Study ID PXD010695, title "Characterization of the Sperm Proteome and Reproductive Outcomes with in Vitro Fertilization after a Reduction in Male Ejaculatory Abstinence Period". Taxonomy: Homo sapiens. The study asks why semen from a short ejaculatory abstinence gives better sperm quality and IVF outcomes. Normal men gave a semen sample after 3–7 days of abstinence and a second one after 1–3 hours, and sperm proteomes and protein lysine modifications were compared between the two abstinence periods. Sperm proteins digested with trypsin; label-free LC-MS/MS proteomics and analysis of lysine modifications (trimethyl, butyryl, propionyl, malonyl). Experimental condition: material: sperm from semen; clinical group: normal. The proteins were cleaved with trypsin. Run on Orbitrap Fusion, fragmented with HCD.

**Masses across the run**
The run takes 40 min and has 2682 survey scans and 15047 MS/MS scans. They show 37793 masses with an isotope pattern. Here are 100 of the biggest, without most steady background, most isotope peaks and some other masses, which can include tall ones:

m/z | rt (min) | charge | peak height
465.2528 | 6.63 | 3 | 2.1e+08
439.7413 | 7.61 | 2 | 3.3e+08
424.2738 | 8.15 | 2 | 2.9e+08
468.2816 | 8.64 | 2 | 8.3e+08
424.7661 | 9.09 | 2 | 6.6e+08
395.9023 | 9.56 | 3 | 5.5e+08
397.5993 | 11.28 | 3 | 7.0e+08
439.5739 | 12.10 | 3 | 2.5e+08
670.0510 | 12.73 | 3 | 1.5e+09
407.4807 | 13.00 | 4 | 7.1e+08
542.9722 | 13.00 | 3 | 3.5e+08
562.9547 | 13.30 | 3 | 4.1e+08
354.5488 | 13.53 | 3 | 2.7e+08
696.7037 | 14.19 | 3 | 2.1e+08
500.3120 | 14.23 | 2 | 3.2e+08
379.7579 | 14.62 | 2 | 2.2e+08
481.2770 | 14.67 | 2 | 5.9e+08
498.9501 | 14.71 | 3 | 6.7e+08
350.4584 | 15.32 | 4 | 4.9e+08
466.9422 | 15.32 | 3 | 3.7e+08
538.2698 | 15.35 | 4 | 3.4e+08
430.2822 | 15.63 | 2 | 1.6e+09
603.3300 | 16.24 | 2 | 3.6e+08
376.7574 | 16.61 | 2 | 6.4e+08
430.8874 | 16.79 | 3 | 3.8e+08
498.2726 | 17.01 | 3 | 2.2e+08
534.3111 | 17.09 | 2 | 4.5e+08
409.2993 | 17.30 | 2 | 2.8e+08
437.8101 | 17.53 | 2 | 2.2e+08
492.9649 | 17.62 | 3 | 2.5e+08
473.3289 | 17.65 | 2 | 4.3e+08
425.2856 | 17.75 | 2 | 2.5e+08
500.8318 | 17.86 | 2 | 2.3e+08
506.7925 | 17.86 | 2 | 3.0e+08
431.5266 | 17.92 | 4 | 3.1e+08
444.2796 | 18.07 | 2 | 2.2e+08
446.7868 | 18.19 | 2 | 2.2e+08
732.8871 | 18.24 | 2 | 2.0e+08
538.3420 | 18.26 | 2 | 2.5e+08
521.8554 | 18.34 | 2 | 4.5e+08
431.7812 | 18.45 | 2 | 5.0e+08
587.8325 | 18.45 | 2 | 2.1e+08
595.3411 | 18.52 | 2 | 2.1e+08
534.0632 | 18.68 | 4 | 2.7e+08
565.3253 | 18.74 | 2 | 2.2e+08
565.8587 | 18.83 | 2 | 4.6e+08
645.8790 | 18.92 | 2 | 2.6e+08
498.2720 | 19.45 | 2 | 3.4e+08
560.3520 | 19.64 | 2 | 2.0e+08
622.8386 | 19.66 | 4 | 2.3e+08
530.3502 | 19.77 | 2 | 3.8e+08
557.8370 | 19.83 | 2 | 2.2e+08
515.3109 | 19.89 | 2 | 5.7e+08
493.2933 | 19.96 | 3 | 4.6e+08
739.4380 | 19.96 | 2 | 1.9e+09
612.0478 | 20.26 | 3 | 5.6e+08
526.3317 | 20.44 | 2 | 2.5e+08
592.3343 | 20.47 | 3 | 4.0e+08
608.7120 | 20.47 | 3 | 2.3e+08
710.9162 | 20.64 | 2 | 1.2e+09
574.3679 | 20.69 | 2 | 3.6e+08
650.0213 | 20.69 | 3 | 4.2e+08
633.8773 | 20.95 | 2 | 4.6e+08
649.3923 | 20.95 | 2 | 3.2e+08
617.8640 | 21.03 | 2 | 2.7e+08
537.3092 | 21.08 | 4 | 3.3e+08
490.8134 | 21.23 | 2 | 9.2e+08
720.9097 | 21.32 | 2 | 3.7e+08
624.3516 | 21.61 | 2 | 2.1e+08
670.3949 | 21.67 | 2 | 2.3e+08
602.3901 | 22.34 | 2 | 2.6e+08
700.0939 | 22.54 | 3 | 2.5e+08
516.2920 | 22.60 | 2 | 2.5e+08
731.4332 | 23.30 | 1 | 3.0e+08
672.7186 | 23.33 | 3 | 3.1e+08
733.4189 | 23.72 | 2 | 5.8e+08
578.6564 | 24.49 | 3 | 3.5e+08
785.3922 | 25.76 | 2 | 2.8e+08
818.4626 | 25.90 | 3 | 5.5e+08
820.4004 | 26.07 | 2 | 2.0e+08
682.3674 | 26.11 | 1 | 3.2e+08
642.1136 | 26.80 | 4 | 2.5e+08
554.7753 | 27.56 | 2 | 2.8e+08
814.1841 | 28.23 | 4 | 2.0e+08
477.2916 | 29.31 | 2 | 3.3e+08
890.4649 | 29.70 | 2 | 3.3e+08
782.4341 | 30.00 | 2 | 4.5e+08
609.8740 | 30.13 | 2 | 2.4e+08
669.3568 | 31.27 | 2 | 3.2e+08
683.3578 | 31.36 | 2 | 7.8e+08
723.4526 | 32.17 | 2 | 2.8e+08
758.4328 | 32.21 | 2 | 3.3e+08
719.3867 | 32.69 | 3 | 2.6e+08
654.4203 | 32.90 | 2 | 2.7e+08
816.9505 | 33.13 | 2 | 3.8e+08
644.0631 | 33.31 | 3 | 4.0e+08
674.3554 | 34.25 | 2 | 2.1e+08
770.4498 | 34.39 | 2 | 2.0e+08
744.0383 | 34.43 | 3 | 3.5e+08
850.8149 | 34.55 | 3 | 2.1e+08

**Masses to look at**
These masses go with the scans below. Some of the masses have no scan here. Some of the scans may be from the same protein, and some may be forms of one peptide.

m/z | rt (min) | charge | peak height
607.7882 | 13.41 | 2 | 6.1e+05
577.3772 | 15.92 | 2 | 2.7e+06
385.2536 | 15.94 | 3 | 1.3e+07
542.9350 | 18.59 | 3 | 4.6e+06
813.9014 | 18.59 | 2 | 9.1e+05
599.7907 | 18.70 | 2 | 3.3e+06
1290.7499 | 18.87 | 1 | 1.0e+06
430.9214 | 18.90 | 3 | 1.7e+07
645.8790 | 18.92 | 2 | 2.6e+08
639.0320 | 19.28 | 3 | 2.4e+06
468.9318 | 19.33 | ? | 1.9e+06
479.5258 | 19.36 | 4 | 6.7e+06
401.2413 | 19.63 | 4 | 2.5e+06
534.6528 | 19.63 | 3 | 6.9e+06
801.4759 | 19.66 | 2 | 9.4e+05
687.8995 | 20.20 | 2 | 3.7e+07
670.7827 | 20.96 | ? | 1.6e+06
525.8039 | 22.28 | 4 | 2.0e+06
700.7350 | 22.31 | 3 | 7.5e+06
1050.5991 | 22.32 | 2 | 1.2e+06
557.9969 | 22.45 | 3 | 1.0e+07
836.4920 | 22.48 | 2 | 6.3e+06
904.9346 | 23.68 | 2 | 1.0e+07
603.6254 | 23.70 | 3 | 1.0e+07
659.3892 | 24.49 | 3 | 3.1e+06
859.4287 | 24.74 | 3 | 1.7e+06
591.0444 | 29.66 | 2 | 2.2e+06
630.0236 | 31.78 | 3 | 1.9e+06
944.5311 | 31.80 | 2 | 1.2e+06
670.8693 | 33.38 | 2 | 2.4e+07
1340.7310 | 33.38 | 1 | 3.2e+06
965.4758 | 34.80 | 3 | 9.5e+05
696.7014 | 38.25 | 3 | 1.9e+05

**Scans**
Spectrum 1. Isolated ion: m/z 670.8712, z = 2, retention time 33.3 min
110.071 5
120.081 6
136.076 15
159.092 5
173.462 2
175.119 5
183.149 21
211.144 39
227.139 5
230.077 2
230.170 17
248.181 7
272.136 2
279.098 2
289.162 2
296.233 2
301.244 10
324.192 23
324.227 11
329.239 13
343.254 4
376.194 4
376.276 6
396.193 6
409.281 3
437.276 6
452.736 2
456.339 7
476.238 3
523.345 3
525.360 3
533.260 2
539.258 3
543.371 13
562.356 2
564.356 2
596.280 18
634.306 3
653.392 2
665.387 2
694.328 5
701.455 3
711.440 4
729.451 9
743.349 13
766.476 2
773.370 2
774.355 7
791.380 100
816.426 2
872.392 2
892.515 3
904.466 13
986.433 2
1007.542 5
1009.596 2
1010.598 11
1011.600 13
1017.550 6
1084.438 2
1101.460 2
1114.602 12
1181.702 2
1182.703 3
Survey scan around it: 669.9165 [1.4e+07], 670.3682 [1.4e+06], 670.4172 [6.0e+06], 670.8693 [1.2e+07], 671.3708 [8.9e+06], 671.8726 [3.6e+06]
Fragment ions: y1 at 175.119, y2 at 289.162, y6 at 694.328, y7 at 791.380, y7^2 at 396.193, y8 at 904.466, y8^2 at 452.736, y9 at 1017.550, y10 at 1114.602, b2 at 227.139, b3 at 324.192, b4 at 437.276, y2-NH3 at 272.136, y7-H2O at 773.370, y7-NH3 at 774.355, a4 at 409.281, internal LPL at 324.227, F immonium at 120.081
Suggested sequence: (ac)-ALPLLPGNSFNR, 99%

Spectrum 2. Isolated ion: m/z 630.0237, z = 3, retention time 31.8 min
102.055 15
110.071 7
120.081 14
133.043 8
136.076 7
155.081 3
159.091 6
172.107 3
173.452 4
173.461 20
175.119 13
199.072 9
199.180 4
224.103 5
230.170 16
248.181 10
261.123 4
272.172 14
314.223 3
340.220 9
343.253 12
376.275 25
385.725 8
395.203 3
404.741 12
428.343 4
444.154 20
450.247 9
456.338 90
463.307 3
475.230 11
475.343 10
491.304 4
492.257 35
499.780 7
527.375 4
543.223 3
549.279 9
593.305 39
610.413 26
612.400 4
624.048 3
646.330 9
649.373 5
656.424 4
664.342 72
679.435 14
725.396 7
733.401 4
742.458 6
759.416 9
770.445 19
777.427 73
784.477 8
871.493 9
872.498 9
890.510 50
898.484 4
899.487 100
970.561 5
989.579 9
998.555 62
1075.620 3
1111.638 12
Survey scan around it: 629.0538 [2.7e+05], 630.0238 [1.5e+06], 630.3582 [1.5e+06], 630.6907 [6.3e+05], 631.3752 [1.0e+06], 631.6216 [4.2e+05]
Fragment ions: y1 at 175.119, y3 at 395.203, y4 at 492.257, y5 at 593.305, y6 at 664.342, y7 at 777.427, y8 at 890.510, y9 at 989.579, b1 at 343.253, b2 at 456.338, b4 at 610.413, b5 at 770.445, b6 at 899.487, b7 at 998.555, b8 at 1111.638, y4-NH3 at 475.230, y6-H2O at 646.330, y7-H2O at 759.416, y8-H2O at 872.498, a2 at 428.343, a6 at 871.493, a7 at 970.561, internal PG at 155.081, internal PY at 261.123, internal PGC(cam)E at 444.154, internal PGC(cam)EV at 543.223, E immonium at 102.055, C(cam) immonium at 133.043, Y immonium at 136.076, intact tag at 230.170
Suggested sequence: (tmt)-LIPGC(cam)EVILATPYGR, 99%

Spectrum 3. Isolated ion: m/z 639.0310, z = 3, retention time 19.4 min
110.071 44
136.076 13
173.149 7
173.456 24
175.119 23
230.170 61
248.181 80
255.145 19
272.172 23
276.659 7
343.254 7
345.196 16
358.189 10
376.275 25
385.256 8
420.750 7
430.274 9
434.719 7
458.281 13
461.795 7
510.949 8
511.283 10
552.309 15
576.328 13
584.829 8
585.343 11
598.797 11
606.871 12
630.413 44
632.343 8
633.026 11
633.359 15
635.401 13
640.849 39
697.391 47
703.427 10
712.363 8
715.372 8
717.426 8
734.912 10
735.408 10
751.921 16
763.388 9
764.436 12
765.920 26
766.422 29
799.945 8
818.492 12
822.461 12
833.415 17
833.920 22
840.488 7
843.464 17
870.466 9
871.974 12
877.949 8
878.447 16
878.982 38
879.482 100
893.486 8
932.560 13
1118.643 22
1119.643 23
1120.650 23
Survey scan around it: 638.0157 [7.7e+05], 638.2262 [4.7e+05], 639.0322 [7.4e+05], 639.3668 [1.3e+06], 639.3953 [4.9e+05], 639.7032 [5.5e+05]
Fragment ions: y1 at 175.119, y2 at 272.172, y3 at 385.256, y5 at 635.401, y6 at 764.436, y7 at 893.486, y11^2 at 799.945, b4^2 at 430.274, b6^2 at 576.328, b7^2 at 640.849, b8^2 at 697.391, b9^2 at 765.920, b10^2 at 822.461, y2-NH3 at 255.145, p-H2O^3 at 633.026, p-NH3^3 at 633.359, H immonium at 110.071, Y immonium at 136.076, intact tag at 230.170, b9^2 isotope at 766.422
Suggested sequence: (tmt)-SANK(tmt)YEEIHLPR, 99%

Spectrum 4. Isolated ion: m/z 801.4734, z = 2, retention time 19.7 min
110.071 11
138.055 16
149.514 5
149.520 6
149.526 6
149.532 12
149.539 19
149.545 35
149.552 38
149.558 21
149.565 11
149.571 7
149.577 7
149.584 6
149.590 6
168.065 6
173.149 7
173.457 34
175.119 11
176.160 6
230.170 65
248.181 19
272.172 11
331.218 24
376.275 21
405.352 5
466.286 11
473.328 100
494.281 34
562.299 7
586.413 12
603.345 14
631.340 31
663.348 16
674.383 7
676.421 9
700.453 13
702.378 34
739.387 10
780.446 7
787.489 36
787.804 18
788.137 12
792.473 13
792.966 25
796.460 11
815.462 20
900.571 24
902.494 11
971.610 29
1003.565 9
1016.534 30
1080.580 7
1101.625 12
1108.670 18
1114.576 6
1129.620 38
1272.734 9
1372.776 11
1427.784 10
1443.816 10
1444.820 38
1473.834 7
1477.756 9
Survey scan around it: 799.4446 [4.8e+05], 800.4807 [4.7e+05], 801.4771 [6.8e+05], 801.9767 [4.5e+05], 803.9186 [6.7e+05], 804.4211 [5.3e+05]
Fragment ions: y1 at 376.275, y2 at 473.328, y3 at 586.413, y4 at 700.453, y5 at 787.489, y6 at 900.571, y7 at 971.610, y8 at 1108.670, b1 at 331.218, b2 at 494.281, b3 at 631.340, b4 at 702.378, b5 at 815.462, b6 at 902.494, b7 at 1016.534, b8 at 1129.620, a2 at 466.286, a3 at 603.345, a4 at 674.383, a8 at 1101.625, p-H2O^2 at 792.473, p-NH3^2 at 792.966, H immonium at 110.071, intact tag at 230.170
Suggested sequence: (tmt)-TYHALSNLPK(tmt), 99%

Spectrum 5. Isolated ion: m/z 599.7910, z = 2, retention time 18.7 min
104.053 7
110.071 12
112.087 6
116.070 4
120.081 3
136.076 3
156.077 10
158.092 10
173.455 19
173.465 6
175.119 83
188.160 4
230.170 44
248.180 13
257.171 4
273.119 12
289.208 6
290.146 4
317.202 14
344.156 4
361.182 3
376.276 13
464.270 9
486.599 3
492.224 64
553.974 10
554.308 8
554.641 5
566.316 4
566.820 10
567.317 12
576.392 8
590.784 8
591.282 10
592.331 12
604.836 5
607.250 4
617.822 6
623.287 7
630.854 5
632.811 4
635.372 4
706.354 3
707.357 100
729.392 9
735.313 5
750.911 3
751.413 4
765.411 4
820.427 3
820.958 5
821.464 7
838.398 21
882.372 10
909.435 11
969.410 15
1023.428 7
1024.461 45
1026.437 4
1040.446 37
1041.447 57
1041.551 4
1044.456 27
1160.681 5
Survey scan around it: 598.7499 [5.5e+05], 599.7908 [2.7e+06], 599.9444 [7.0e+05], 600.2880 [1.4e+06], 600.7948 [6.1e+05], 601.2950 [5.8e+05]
Fragment ions: y1 at 175.119, y2 at 290.146, y3 at 361.182, y4 at 492.224, y5 at 607.250, y6 at 735.313, y7 at 882.372, b1 at 317.202, b2 at 464.270, b3 at 592.331, b4 at 707.357, b5 at 838.398, b6 at 909.435, b7 at 1024.461, y1-NH3 at 158.092, y2-NH3 at 273.119, y3-NH3 at 344.156, a1 at 289.208, p-H2O^2 at 590.784, p-NH3^2 at 591.282, M immonium at 104.053, R-NH3 immonium at 112.087, F immonium at 120.081, intact tag at 230.170
Suggested sequence: (tmt)-SFQDMADR, 99%

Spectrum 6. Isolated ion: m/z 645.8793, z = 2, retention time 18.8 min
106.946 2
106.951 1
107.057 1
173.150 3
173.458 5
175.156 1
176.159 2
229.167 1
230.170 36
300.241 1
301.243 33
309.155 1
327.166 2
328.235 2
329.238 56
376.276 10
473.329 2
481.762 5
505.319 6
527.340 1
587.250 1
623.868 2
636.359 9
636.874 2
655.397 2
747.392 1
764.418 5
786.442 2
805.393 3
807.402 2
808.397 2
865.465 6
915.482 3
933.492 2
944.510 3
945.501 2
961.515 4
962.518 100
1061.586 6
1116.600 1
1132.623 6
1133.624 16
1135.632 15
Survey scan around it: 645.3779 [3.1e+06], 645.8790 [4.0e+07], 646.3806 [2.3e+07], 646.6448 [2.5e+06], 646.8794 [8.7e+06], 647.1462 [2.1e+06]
Fragment ions: y1 at 376.276, y2 at 505.319, y3 at 636.359, y4 at 764.418, y5 at 865.465, y6 at 962.518, y6^2 at 481.762, b1 at 329.238, b3 at 527.340, b4 at 655.397, b5 at 786.442, b6 at 915.482, y4-NH3 at 747.392, y6-H2O at 944.510, a1 at 301.243, p-H2O^2 at 636.874, internal PTQ-H2O at 309.155, internal PTQ at 327.166, internal PTQME at 587.250, intact tag at 230.170
Suggested sequence: (tmt)-VPTQMEK(tmt), 99%

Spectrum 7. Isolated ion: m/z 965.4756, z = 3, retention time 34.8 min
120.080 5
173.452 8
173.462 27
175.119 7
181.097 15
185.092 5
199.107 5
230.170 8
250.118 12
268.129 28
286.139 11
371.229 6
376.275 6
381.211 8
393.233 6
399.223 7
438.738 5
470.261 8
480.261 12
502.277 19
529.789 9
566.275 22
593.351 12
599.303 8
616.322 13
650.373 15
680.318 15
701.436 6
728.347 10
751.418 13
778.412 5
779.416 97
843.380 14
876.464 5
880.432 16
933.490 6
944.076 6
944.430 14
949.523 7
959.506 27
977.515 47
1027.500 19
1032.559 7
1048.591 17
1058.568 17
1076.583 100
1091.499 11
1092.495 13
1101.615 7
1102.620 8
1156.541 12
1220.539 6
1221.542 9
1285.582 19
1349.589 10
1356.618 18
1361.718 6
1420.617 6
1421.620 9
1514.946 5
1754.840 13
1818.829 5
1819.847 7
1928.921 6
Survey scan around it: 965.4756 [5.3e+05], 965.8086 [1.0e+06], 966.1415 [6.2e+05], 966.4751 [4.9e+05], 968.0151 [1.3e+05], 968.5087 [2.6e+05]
Fragment ions: y1 at 175.119, y4 at 566.275, y5 at 680.318, y6 at 843.380, y7 at 944.430, y8 at 1091.499, y9 at 1220.539, y10 at 1349.589, y11 at 1420.617, y15 at 1818.829, b1 at 393.233, b2 at 480.261, b3 at 593.351, b4 at 650.373, b5 at 779.416, b6 at 876.464, b7 at 977.515, b8 at 1076.583, b11 at 1361.718, y4-CH4SO at 502.277, y5-CH4SO at 616.322, y7-CH4SO at 880.432, y8-CH4SO at 1027.500, y9-CH4SO at 1156.541, y10-CH4SO at 1285.582, y11-CH4SO at 1356.618, y15-CH4SO at 1754.840, b7-H2O at 959.506, b8-H2O at 1058.568, a5 at 751.418, a7 at 949.523, a8 at 1048.591, internal PT-H2O at 181.097, internal PS at 185.092, internal PT at 199.107, internal PST-H2O at 268.129, internal PST at 286.139, internal PSTL at 399.223, internal PSTLA at 470.261, internal PSTLAE at 599.303, F immonium at 120.080, intact tag at 230.170, y8 isotope at 1092.495, y9 isotope at 1221.542, y11 isotope at 1421.620, y15 isotope at 1819.847
Suggested sequence: (tmt)-YSIGEPTVPSTLAEEFTYNPFM(ox)R, 99%

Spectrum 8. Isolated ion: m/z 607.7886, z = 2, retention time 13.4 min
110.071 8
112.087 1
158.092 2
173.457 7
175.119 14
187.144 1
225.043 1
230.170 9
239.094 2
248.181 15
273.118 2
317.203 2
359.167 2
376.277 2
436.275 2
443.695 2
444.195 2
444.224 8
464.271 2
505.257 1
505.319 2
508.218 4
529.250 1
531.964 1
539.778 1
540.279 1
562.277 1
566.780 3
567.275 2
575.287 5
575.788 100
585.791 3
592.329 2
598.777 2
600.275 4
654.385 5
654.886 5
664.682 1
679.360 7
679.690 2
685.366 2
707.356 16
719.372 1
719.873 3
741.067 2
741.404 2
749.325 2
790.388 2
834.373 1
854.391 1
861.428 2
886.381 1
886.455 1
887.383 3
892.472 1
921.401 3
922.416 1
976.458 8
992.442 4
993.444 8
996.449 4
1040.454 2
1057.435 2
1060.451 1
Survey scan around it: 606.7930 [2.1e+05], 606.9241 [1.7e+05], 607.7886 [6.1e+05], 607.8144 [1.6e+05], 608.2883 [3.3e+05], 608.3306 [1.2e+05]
Relative to scan 5, the neutral mass is about 16.00 Da heavier. Recurring here: that scan's b1, b2, b3, b4 and y1. Moved by the same mass: scan 5's b5 to 854.391, b7 to 1040.454, y4 to 508.218.
Fragment ions: y1 at 175.119, y4 at 508.218, b1 at 317.203, b2 at 464.271, b3 at 592.329, b4 at 707.356, b5 at 854.391, b7 at 1040.454, y1-NH3 at 158.092, y2-NH3 at 273.118, y7-CH4SO at 834.373, b5-CH4SO at 790.388, b6-CH4SO at 861.428, b7-CH4SO at 976.458, a2 at 436.275, a4 at 679.360, p-CH4SO^2 at 575.788, p-H2O^2 at 598.777, R-NH3 immonium at 112.087, intact tag at 230.170
Suggested sequence: (tmt)-SFQDM(ox)ADR, 99%

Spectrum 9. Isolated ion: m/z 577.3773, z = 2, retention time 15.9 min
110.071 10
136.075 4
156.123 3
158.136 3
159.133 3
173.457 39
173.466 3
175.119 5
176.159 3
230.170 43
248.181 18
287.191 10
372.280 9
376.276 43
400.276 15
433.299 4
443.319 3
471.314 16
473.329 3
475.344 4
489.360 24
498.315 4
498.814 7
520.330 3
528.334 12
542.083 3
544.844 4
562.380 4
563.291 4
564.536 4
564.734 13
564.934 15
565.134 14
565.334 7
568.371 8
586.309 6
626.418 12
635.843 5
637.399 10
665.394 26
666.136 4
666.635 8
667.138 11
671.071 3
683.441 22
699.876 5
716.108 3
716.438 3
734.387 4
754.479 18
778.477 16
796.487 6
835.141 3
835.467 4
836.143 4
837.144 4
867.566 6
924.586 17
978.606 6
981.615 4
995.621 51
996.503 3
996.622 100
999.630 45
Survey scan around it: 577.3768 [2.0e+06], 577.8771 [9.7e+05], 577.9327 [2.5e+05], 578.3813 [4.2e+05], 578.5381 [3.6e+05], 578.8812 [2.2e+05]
Fragment ions: y1 at 376.276, y2 at 489.360, y3 at 626.418, y4 at 683.441, y5 at 754.479, y6 at 867.566, b1 at 287.191, b2 at 400.276, b3 at 471.314, b4 at 528.334, b5 at 665.394, b6 at 778.477, a2 at 372.280, a3 at 443.319, a5 at 637.399, p-H2O^2 at 568.371, H immonium at 110.071, intact tag at 230.170
Suggested sequence: (tmt)-GLAGHLK(tmt), 99%

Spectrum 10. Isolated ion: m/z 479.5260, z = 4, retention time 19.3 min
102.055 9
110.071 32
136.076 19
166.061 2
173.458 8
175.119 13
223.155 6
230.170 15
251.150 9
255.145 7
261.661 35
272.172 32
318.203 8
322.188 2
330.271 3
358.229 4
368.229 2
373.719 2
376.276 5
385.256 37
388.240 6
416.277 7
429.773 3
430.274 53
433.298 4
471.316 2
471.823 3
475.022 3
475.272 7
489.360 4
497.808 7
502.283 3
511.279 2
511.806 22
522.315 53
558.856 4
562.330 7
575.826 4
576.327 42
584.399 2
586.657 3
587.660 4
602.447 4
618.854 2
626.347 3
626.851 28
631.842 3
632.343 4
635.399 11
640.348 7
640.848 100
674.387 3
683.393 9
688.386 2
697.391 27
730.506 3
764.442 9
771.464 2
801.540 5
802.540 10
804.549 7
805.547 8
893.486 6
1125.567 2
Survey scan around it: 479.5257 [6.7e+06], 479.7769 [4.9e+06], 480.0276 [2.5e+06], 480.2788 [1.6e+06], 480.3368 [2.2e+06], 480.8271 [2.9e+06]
The same neutral mass as scan 3, in a different charge state and at about the same time. The peaks in common include that scan's b7^2, b8^2, y1, y2, y3, y5, y6 and y7.
Fragment ions: y1 at 175.119, y2 at 272.172, y3 at 385.256, y4 at 522.315, y4^2 at 261.661, y5 at 635.399, y5^2 at 318.203, y6 at 764.442, y7 at 893.486, b2 at 388.240, b3 at 502.283, b4^2 at 430.274, b5^2 at 511.806, b6^2 at 576.327, b7^2 at 640.848, b8^2 at 697.391, y2-NH3 at 255.145, y3-NH3 at 368.229, y6-H2O^2 at 373.719, b7-H2O^2 at 631.842, b8-H2O^2 at 688.386, p-H2O^4 at 475.022, p-NH3^4 at 475.272, internal IH-CO at 223.155, internal IH at 251.150, E immonium at 102.055, H immonium at 110.071, Y immonium at 136.076, intact tag at 230.170, b7-H2O^2 isotope at 632.343
Suggested sequence: (tmt)-SANK(tmt)YEEIHLPR, 99%

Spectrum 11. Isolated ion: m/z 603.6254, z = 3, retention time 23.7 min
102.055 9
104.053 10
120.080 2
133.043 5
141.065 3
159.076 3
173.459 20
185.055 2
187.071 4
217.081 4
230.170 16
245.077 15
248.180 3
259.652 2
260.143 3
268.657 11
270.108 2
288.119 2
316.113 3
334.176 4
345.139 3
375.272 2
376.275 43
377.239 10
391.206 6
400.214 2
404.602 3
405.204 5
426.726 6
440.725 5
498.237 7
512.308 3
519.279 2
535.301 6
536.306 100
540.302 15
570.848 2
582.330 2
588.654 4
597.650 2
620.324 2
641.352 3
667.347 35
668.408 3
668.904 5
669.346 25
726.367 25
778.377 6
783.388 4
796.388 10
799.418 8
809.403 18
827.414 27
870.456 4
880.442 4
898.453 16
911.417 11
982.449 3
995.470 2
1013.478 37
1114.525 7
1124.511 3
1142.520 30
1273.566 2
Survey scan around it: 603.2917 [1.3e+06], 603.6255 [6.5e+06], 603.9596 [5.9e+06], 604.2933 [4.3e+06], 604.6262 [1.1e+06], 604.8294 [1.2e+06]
Fragment ions: y1 at 376.275, y2 at 536.306, y2^2 at 268.657, y3 at 667.347, y3^2 at 334.176, y4 at 796.388, y5 at 911.417, y6 at 982.449, b1 at 377.239, b2 at 540.302, b3 at 669.346, b4 at 726.367, b5 at 827.414, b6 at 898.453, b7 at 1013.478, b8 at 1142.520, b9 at 1273.566, y2-NH3 at 519.279, y2-NH3^2 at 260.143, y4-H2O at 778.377, b5-H2O at 809.403, b6-H2O at 880.442, b7-H2O at 995.470, b8-H2O at 1124.511, a2 at 512.308, a3 at 641.352, a5 at 799.418, a6 at 870.456, a8 at 1114.525, internal GT-H2O at 141.065, internal GT at 159.076, internal EG at 187.071, internal DE-CO at 217.081, internal DE at 245.077, internal EGT-H2O at 270.108, internal EGT at 288.119, internal ADE at 316.113, internal GTAD at 345.139, E immonium at 102.055, M immonium at 104.053, F immonium at 120.080, C(cam) immonium at 133.043, intact tag at 230.170
Suggested sequence: (tmt)-FYEGTADEMC(cam)K(tmt), 99%

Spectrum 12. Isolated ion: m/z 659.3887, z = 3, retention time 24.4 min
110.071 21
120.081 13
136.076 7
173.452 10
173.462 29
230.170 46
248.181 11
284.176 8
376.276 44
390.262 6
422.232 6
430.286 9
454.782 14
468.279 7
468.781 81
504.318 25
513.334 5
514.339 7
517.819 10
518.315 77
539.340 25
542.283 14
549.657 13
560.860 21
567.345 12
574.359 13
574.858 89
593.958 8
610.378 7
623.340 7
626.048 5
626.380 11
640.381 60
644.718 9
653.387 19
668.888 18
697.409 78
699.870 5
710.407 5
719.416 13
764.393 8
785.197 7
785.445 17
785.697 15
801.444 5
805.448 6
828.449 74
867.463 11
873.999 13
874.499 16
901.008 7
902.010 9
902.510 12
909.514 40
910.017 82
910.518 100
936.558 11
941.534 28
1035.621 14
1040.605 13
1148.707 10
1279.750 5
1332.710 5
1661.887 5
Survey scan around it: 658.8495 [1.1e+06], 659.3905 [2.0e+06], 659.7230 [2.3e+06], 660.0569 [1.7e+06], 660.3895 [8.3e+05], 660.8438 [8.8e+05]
Fragment ions: y1 at 376.276, y2 at 539.340, y3 at 640.381, y4 at 697.409, y5 at 828.449, y6 at 941.534, y7 at 1040.605, y9 at 1332.710, b4 at 936.558, b4^2 at 468.781, b5 at 1035.621, b5^2 at 518.315, b6 at 1148.707, b6^2 at 574.858, b7 at 1279.750, b8^2 at 668.888, b9^2 at 719.416, b9-H2O^2 at 710.407, p-H2O^3 at 653.387, Y immonium at 136.076, intact tag at 230.170
Suggested sequence: (tmt)-GK(tmt)YEVIMGTYK(tmt), 99%

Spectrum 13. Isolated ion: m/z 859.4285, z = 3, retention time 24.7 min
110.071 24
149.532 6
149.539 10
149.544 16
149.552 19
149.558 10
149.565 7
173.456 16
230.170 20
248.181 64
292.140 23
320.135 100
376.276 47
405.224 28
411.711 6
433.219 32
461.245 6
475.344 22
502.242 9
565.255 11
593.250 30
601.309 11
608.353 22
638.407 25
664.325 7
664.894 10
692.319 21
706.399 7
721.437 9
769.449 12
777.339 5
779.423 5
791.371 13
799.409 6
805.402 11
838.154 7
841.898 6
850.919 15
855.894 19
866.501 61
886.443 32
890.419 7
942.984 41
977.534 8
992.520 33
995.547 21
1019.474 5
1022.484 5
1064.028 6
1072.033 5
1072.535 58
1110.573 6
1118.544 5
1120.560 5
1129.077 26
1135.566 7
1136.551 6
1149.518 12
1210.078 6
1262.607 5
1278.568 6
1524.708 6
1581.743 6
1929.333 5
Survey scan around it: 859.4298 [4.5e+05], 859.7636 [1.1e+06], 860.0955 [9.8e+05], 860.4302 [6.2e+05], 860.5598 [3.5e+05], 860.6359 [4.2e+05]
Fragment ions: y1 at 376.276, y2 at 475.344, y3 at 638.407, y4 at 769.449, y5 at 866.501, y6 at 995.547, y7 at 1110.573, y17^2 at 1118.544, b5^2 at 411.711, b6^2 at 461.245, b12 at 1581.743, b12^2 at 791.371, b13^2 at 855.894, y6-H2O at 977.534, y11-H2O at 1524.708, H immonium at 110.071, intact tag at 230.170
Suggested sequence: (tmt)-Q(-nh3)AHLC(cam)VLASNC(cam)DEPMYVK(tmt), 85%

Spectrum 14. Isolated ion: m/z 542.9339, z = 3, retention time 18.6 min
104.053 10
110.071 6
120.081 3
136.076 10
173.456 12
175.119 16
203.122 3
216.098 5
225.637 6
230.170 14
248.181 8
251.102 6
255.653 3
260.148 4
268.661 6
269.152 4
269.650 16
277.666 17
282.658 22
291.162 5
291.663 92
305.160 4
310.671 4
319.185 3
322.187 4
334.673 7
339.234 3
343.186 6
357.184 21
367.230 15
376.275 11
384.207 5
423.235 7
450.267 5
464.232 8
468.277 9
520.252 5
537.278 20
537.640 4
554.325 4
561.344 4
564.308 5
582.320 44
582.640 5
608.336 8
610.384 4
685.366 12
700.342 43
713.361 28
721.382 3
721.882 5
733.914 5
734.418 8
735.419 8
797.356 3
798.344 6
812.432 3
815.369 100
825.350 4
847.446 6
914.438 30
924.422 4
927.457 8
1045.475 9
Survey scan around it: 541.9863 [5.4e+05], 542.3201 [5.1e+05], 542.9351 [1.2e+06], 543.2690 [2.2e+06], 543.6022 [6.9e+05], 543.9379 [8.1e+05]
Fragment ions: y1 at 175.119, y2 at 322.187, y3 at 423.235, y4 at 537.278, y5 at 700.342, y6 at 815.369, y7 at 914.438, y8 at 1045.475, b1 at 367.230, b2 at 468.277, b3 at 582.320, b3^2 at 291.663, b4 at 713.361, b4^2 at 357.184, b5 at 812.432, b6 at 927.457, b6^2 at 464.232, y2-NH3 at 305.160, y4-NH3 at 520.252, y6-H2O at 797.356, y6-NH3 at 798.344, b2-H2O at 450.267, b2-H2O^2 at 225.637, b3-H2O at 564.308, b3-H2O^2 at 282.658, a1 at 339.234, a3 at 554.325, a4 at 685.366, internal TN at 216.098, M immonium at 104.053, H immonium at 110.071, F immonium at 120.081, Y immonium at 136.076, intact tag at 230.170
Suggested sequence: (tmt)-HTNMVDYNTFR, 99%

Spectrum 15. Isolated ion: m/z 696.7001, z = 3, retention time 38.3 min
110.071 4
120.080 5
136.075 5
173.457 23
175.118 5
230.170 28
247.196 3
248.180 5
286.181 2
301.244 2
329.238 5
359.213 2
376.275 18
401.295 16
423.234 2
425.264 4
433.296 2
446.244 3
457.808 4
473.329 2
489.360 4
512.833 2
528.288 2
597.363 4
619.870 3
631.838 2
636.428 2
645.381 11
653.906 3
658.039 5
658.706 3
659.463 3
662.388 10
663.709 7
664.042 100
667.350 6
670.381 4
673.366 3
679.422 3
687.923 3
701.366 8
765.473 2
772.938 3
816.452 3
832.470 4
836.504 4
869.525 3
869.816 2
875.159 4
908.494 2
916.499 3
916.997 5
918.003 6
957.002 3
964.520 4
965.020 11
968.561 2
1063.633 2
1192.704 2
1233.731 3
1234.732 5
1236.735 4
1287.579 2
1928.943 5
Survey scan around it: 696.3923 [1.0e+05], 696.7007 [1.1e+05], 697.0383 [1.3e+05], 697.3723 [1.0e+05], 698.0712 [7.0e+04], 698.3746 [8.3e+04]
Fragment ions: no assignments
Suggested sequence: unassigned

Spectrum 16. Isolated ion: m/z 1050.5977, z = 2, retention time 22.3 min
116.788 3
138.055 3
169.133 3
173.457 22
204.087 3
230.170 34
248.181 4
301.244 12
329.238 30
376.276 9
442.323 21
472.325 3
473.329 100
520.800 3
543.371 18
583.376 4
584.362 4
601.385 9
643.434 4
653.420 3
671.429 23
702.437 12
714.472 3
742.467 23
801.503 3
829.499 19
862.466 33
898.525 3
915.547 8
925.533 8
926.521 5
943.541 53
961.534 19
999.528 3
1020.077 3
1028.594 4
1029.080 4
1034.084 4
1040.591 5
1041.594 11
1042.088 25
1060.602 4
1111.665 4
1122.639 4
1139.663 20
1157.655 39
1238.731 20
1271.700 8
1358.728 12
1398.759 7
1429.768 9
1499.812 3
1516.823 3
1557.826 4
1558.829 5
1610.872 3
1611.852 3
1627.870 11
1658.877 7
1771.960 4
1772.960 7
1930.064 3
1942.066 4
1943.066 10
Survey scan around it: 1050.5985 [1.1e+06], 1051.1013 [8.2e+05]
Fragment ions: y1 at 376.276, y2 at 473.329, y3 at 601.385, y4 at 702.437, y5 at 862.466, y6 at 961.534, y7 at 1060.602, y8 at 1157.655, y9 at 1271.700, y10 at 1358.728, y11 at 1429.768, y12 at 1557.826, y13 at 1658.877, y14 at 1771.960, b1 at 329.238, b2 at 442.323, b3 at 543.371, b4 at 671.429, b5 at 742.467, b6 at 829.499, b7 at 943.541, b8 at 1040.591, b9 at 1139.663, b10 at 1238.731, b11 at 1398.759, b12 at 1499.812, b13 at 1627.870, y3-H2O at 583.376, y3-NH3 at 584.362, b4-H2O at 653.420, b7-H2O at 925.533, b7-NH3 at 926.521, b9-NH3 at 1122.639, a1 at 301.244, a4 at 643.434, a5 at 714.472, a6 at 801.503, a7 at 915.547, a9 at 1111.665, p-H2O^2 at 1041.594, p-NH3^2 at 1042.088, intact tag at 230.170, y12 isotope at 1558.829, y14 isotope at 1772.960
Suggested sequence: (tmt)-VLTQASNPVVC(cam)TQPK(tmt), 99%

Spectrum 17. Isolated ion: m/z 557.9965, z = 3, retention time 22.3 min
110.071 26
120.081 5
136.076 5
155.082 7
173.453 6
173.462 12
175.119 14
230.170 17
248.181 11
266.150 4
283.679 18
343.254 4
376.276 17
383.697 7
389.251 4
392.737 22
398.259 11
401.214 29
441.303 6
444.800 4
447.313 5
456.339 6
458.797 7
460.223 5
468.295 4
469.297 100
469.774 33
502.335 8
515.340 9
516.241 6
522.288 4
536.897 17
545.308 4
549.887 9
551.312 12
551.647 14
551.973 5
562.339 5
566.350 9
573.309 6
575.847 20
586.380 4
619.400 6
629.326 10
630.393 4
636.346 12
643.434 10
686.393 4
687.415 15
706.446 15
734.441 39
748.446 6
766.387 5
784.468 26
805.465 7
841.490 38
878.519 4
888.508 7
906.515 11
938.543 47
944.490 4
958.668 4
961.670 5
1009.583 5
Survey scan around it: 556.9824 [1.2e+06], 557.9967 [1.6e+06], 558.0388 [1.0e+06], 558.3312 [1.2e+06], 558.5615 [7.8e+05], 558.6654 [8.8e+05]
Fragment ions: y1 at 175.119, y3 at 389.251, y4 at 502.335, y5 at 630.393, y6 at 687.415, y7 at 784.468, y7^2 at 392.737, y8 at 841.490, y9 at 938.543, y9^2 at 469.774, y10 at 1009.583, b2 at 398.259, b3 at 469.297, b4 at 566.350, b6 at 734.441, b8 at 888.508, y11-NH3^2 at 545.308, a3 at 441.303, a6 at 706.446, internal PG at 155.082, internal APP at 266.150, intact tag at 230.170
Suggested sequence: (tmt)-PAAPPAPGPGQLTLR, 99%

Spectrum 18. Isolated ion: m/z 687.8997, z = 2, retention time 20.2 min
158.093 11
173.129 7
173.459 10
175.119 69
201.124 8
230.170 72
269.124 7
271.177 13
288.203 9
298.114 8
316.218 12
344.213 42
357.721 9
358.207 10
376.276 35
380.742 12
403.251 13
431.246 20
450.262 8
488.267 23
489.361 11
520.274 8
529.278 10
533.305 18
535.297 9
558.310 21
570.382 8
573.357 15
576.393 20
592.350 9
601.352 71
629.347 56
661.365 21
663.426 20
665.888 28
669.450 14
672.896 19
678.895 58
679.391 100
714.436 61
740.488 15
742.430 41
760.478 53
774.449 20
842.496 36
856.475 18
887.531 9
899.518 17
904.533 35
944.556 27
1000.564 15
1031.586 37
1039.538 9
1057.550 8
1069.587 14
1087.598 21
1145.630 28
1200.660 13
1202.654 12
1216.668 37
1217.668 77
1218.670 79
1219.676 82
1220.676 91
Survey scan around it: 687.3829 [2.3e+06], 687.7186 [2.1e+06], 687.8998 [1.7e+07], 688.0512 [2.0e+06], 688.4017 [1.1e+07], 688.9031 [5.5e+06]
Fragment ions: y1 at 175.119, y2 at 288.203, y5 at 533.305, y6 at 661.365, y7 at 774.449, y8 at 887.531, y9 at 944.556, y10 at 1031.586, b1 at 344.213, b2 at 431.246, b3 at 488.267, b4 at 601.352, b5 at 714.436, b6 at 842.496, b7 at 899.518, b8 at 1000.564, b9 at 1087.598, y1-NH3 at 158.093, y2-NH3 at 271.177, y3-NH3 at 358.207, b9-H2O at 1069.587, a1 at 316.218, a2 at 403.251, a4 at 573.357, p-H2O^2 at 678.895, p-NH3^2 at 679.391, internal SI-CO at 173.129, internal SI at 201.124, intact tag at 230.170
Suggested sequence: (tmt)-NSGLLQGTSIR, 99%
Another precursor seems to contribute: (tmt)-QVLVAPGNAGTAC(cam)SEK(tmt) (3+), giving y1 at 376.276, b3 at 570.382, y3 at 592.350, b4 at 669.450, b5 at 740.488

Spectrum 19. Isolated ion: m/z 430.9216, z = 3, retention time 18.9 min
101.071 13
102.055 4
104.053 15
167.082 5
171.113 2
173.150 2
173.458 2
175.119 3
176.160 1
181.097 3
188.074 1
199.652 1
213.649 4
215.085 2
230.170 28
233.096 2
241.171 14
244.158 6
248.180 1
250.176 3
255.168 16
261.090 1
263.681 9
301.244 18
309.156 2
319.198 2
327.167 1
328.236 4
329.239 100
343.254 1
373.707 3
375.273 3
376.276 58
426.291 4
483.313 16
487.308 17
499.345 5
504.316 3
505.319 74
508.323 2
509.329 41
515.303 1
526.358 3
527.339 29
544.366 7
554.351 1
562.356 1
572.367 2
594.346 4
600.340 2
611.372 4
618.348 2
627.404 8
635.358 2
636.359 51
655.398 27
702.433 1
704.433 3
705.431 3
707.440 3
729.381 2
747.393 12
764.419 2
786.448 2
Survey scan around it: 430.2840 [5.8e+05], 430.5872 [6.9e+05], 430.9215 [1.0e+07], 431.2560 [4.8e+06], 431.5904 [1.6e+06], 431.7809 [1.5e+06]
The same neutral mass as scan 6, in a different charge state and at about the same time. Shared peaks include that scan's b1, b3, b4, y1, y2, y3 and y4.
Fragment ions: y1 at 376.276, y2 at 505.319, y3 at 636.359, y4 at 764.419, b1 at 329.239, b2 at 426.291, b3 at 527.339, b4 at 655.398, y2-H2O at 487.308, y2-H2O^2 at 244.158, y3-H2O at 618.348, y4-NH3 at 747.393, y4-H2O^2 at 373.707, b3-H2O at 509.329, a1 at 301.244, a3 at 499.345, a4 at 627.404, internal ME-CO at 233.096, internal ME at 261.090, internal PTQ-H2O at 309.156, internal PTQ at 327.167, Q immonium at 101.071, E immonium at 102.055, M immonium at 104.053, intact tag at 230.170
Suggested sequence: (tmt)-VPTQMEK(tmt), 99%

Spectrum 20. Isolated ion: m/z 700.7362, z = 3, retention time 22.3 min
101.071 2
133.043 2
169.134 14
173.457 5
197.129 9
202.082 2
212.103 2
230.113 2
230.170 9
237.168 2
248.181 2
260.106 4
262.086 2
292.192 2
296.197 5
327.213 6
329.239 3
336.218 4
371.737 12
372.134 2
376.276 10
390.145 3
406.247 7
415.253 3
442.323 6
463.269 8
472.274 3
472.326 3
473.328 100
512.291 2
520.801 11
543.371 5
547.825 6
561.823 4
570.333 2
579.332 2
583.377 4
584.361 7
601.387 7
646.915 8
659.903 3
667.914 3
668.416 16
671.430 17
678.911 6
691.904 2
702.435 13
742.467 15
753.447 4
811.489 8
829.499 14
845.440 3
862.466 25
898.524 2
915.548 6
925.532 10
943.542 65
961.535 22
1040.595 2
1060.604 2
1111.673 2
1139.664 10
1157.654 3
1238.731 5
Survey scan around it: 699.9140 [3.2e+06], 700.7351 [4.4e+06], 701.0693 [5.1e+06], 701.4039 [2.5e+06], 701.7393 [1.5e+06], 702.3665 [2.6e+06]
The same neutral mass as scan 16, in a different charge state and at about the same time. Shared peaks include scan 16's y1, y2, y3, y4, y5, y6, y7 and y8.
Fragment ions: y1 at 376.276, y2 at 473.328, y2^2 at 237.168, y3 at 601.387, y4 at 702.435, y5 at 862.466, y6 at 961.535, y7 at 1060.604, y8 at 1157.654, y8^2 at 579.332, b1 at 329.239, b2 at 442.323, b3 at 543.371, b4 at 671.430, b5 at 742.467, b6 at 829.499, b7 at 943.542, b8 at 1040.595, b9 at 1139.664, b10 at 1238.731, y3-H2O at 583.377, y3-NH3 at 584.361, y5-NH3 at 845.440, b6-H2O at 811.489, b7-H2O at 925.532, a7 at 915.548, a9 at 1111.673, internal PV-CO at 169.134, internal PV at 197.129, internal SN at 202.082, internal NP at 212.103, internal TQ at 230.113, internal VC(cam) at 260.106, internal C(cam)T at 262.086, internal PVV at 296.197, internal C(cam)TQ-H2O at 372.134, internal C(cam)TQ at 390.145, Q immonium at 101.071, C(cam) immonium at 133.043, intact tag at 230.170
Suggested sequence: (tmt)-VLTQASNPVVC(cam)TQPK(tmt), 99%

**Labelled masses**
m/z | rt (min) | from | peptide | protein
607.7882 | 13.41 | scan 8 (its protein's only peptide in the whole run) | (tmt)-SFQDM(ox)ADR | EXOC4 (rests on one peptide)
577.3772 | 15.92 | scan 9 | (tmt)-GLAGHLK(tmt) | GCN1
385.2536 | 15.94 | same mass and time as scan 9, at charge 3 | (tmt)-GLAGHLK(tmt) | GCN1
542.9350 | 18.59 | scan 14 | (tmt)-HTNMVDYNTFR | EFHC2
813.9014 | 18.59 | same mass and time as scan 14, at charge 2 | (tmt)-HTNMVDYNTFR | EFHC2
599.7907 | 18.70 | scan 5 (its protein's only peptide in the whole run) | (tmt)-SFQDMADR | EXOC4 (rests on one peptide)
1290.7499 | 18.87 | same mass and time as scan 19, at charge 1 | (tmt)-VPTQMEK(tmt) | CABYR
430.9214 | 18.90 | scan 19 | (tmt)-VPTQMEK(tmt) | CABYR
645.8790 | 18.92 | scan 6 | (tmt)-VPTQMEK(tmt) | CABYR
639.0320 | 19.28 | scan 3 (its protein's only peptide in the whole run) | (tmt)-SANK(tmt)YEEIHLPR | SPMIP10 (rests on one peptide)
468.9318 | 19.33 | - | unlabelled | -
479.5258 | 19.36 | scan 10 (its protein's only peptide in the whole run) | (tmt)-SANK(tmt)YEEIHLPR | SPMIP10 (rests on one peptide)
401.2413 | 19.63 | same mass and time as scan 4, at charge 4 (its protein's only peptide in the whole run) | (tmt)-TYHALSNLPK(tmt) | PSMD11 (rests on one peptide)
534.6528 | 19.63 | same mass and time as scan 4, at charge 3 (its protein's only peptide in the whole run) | (tmt)-TYHALSNLPK(tmt) | PSMD11 (rests on one peptide)
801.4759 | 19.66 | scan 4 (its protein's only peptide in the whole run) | (tmt)-TYHALSNLPK(tmt) | PSMD11 (rests on one peptide)
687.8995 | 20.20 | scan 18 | (tmt)-NSGLLQGTSIR | EFHC2
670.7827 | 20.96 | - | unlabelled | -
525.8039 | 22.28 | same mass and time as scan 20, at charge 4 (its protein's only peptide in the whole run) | (tmt)-VLTQASNPVVC(cam)TQPK(tmt) | TMPRSS2 (rests on one peptide)
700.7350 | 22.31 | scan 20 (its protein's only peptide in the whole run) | (tmt)-VLTQASNPVVC(cam)TQPK(tmt) | TMPRSS2 (rests on one peptide)
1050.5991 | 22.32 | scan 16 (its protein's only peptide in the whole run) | (tmt)-VLTQASNPVVC(cam)TQPK(tmt) | TMPRSS2 (rests on one peptide)
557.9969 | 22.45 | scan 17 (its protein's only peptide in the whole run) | (tmt)-PAAPPAPGPGQLTLR | VAT1 (rests on one peptide)
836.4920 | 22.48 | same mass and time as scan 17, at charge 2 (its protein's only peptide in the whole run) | (tmt)-PAAPPAPGPGQLTLR | VAT1 (rests on one peptide)
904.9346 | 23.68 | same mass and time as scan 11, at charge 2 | (tmt)-FYEGTADEMC(cam)K(tmt) | HAGH
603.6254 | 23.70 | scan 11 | (tmt)-FYEGTADEMC(cam)K(tmt) | HAGH
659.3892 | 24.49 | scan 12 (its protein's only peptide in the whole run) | (tmt)-GK(tmt)YEVIMGTYK(tmt) | ENO4 (rests on one peptide)
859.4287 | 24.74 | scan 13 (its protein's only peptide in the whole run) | (tmt)-Q(-nh3)AHLC(cam)VLASNC(cam)DEPMYVK(tmt) | RPS12 (rests on one peptide)
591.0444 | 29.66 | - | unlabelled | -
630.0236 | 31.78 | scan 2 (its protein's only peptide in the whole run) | (tmt)-LIPGC(cam)EVILATPYGR | DENND4C (rests on one peptide)
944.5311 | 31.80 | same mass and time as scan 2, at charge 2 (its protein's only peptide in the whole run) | (tmt)-LIPGC(cam)EVILATPYGR | DENND4C (rests on one peptide)
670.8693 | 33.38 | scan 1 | (ac)-ALPLLPGNSFNR | EFHC2
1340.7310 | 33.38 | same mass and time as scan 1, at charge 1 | (ac)-ALPLLPGNSFNR | EFHC2
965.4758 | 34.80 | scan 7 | (tmt)-YSIGEPTVPSTLAEEFTYNPFM(ox)R | HAGH
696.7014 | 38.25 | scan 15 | unlabelled | -

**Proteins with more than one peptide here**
- Scans 1, 14 and 18: 3 peptides of EF-hand domain-containing family member C2 (EFHC2, Q5JST6). These scans cover residues 2-13, 122-132 and 574-584 of its 749 residues.
- Scans 7 and 11: 2 peptides of Hydroxyacylglutathione hydrolase, mitochondrial (HAGH, Q16775). These scans cover residues 192-202 and 252-274 of its 308 residues.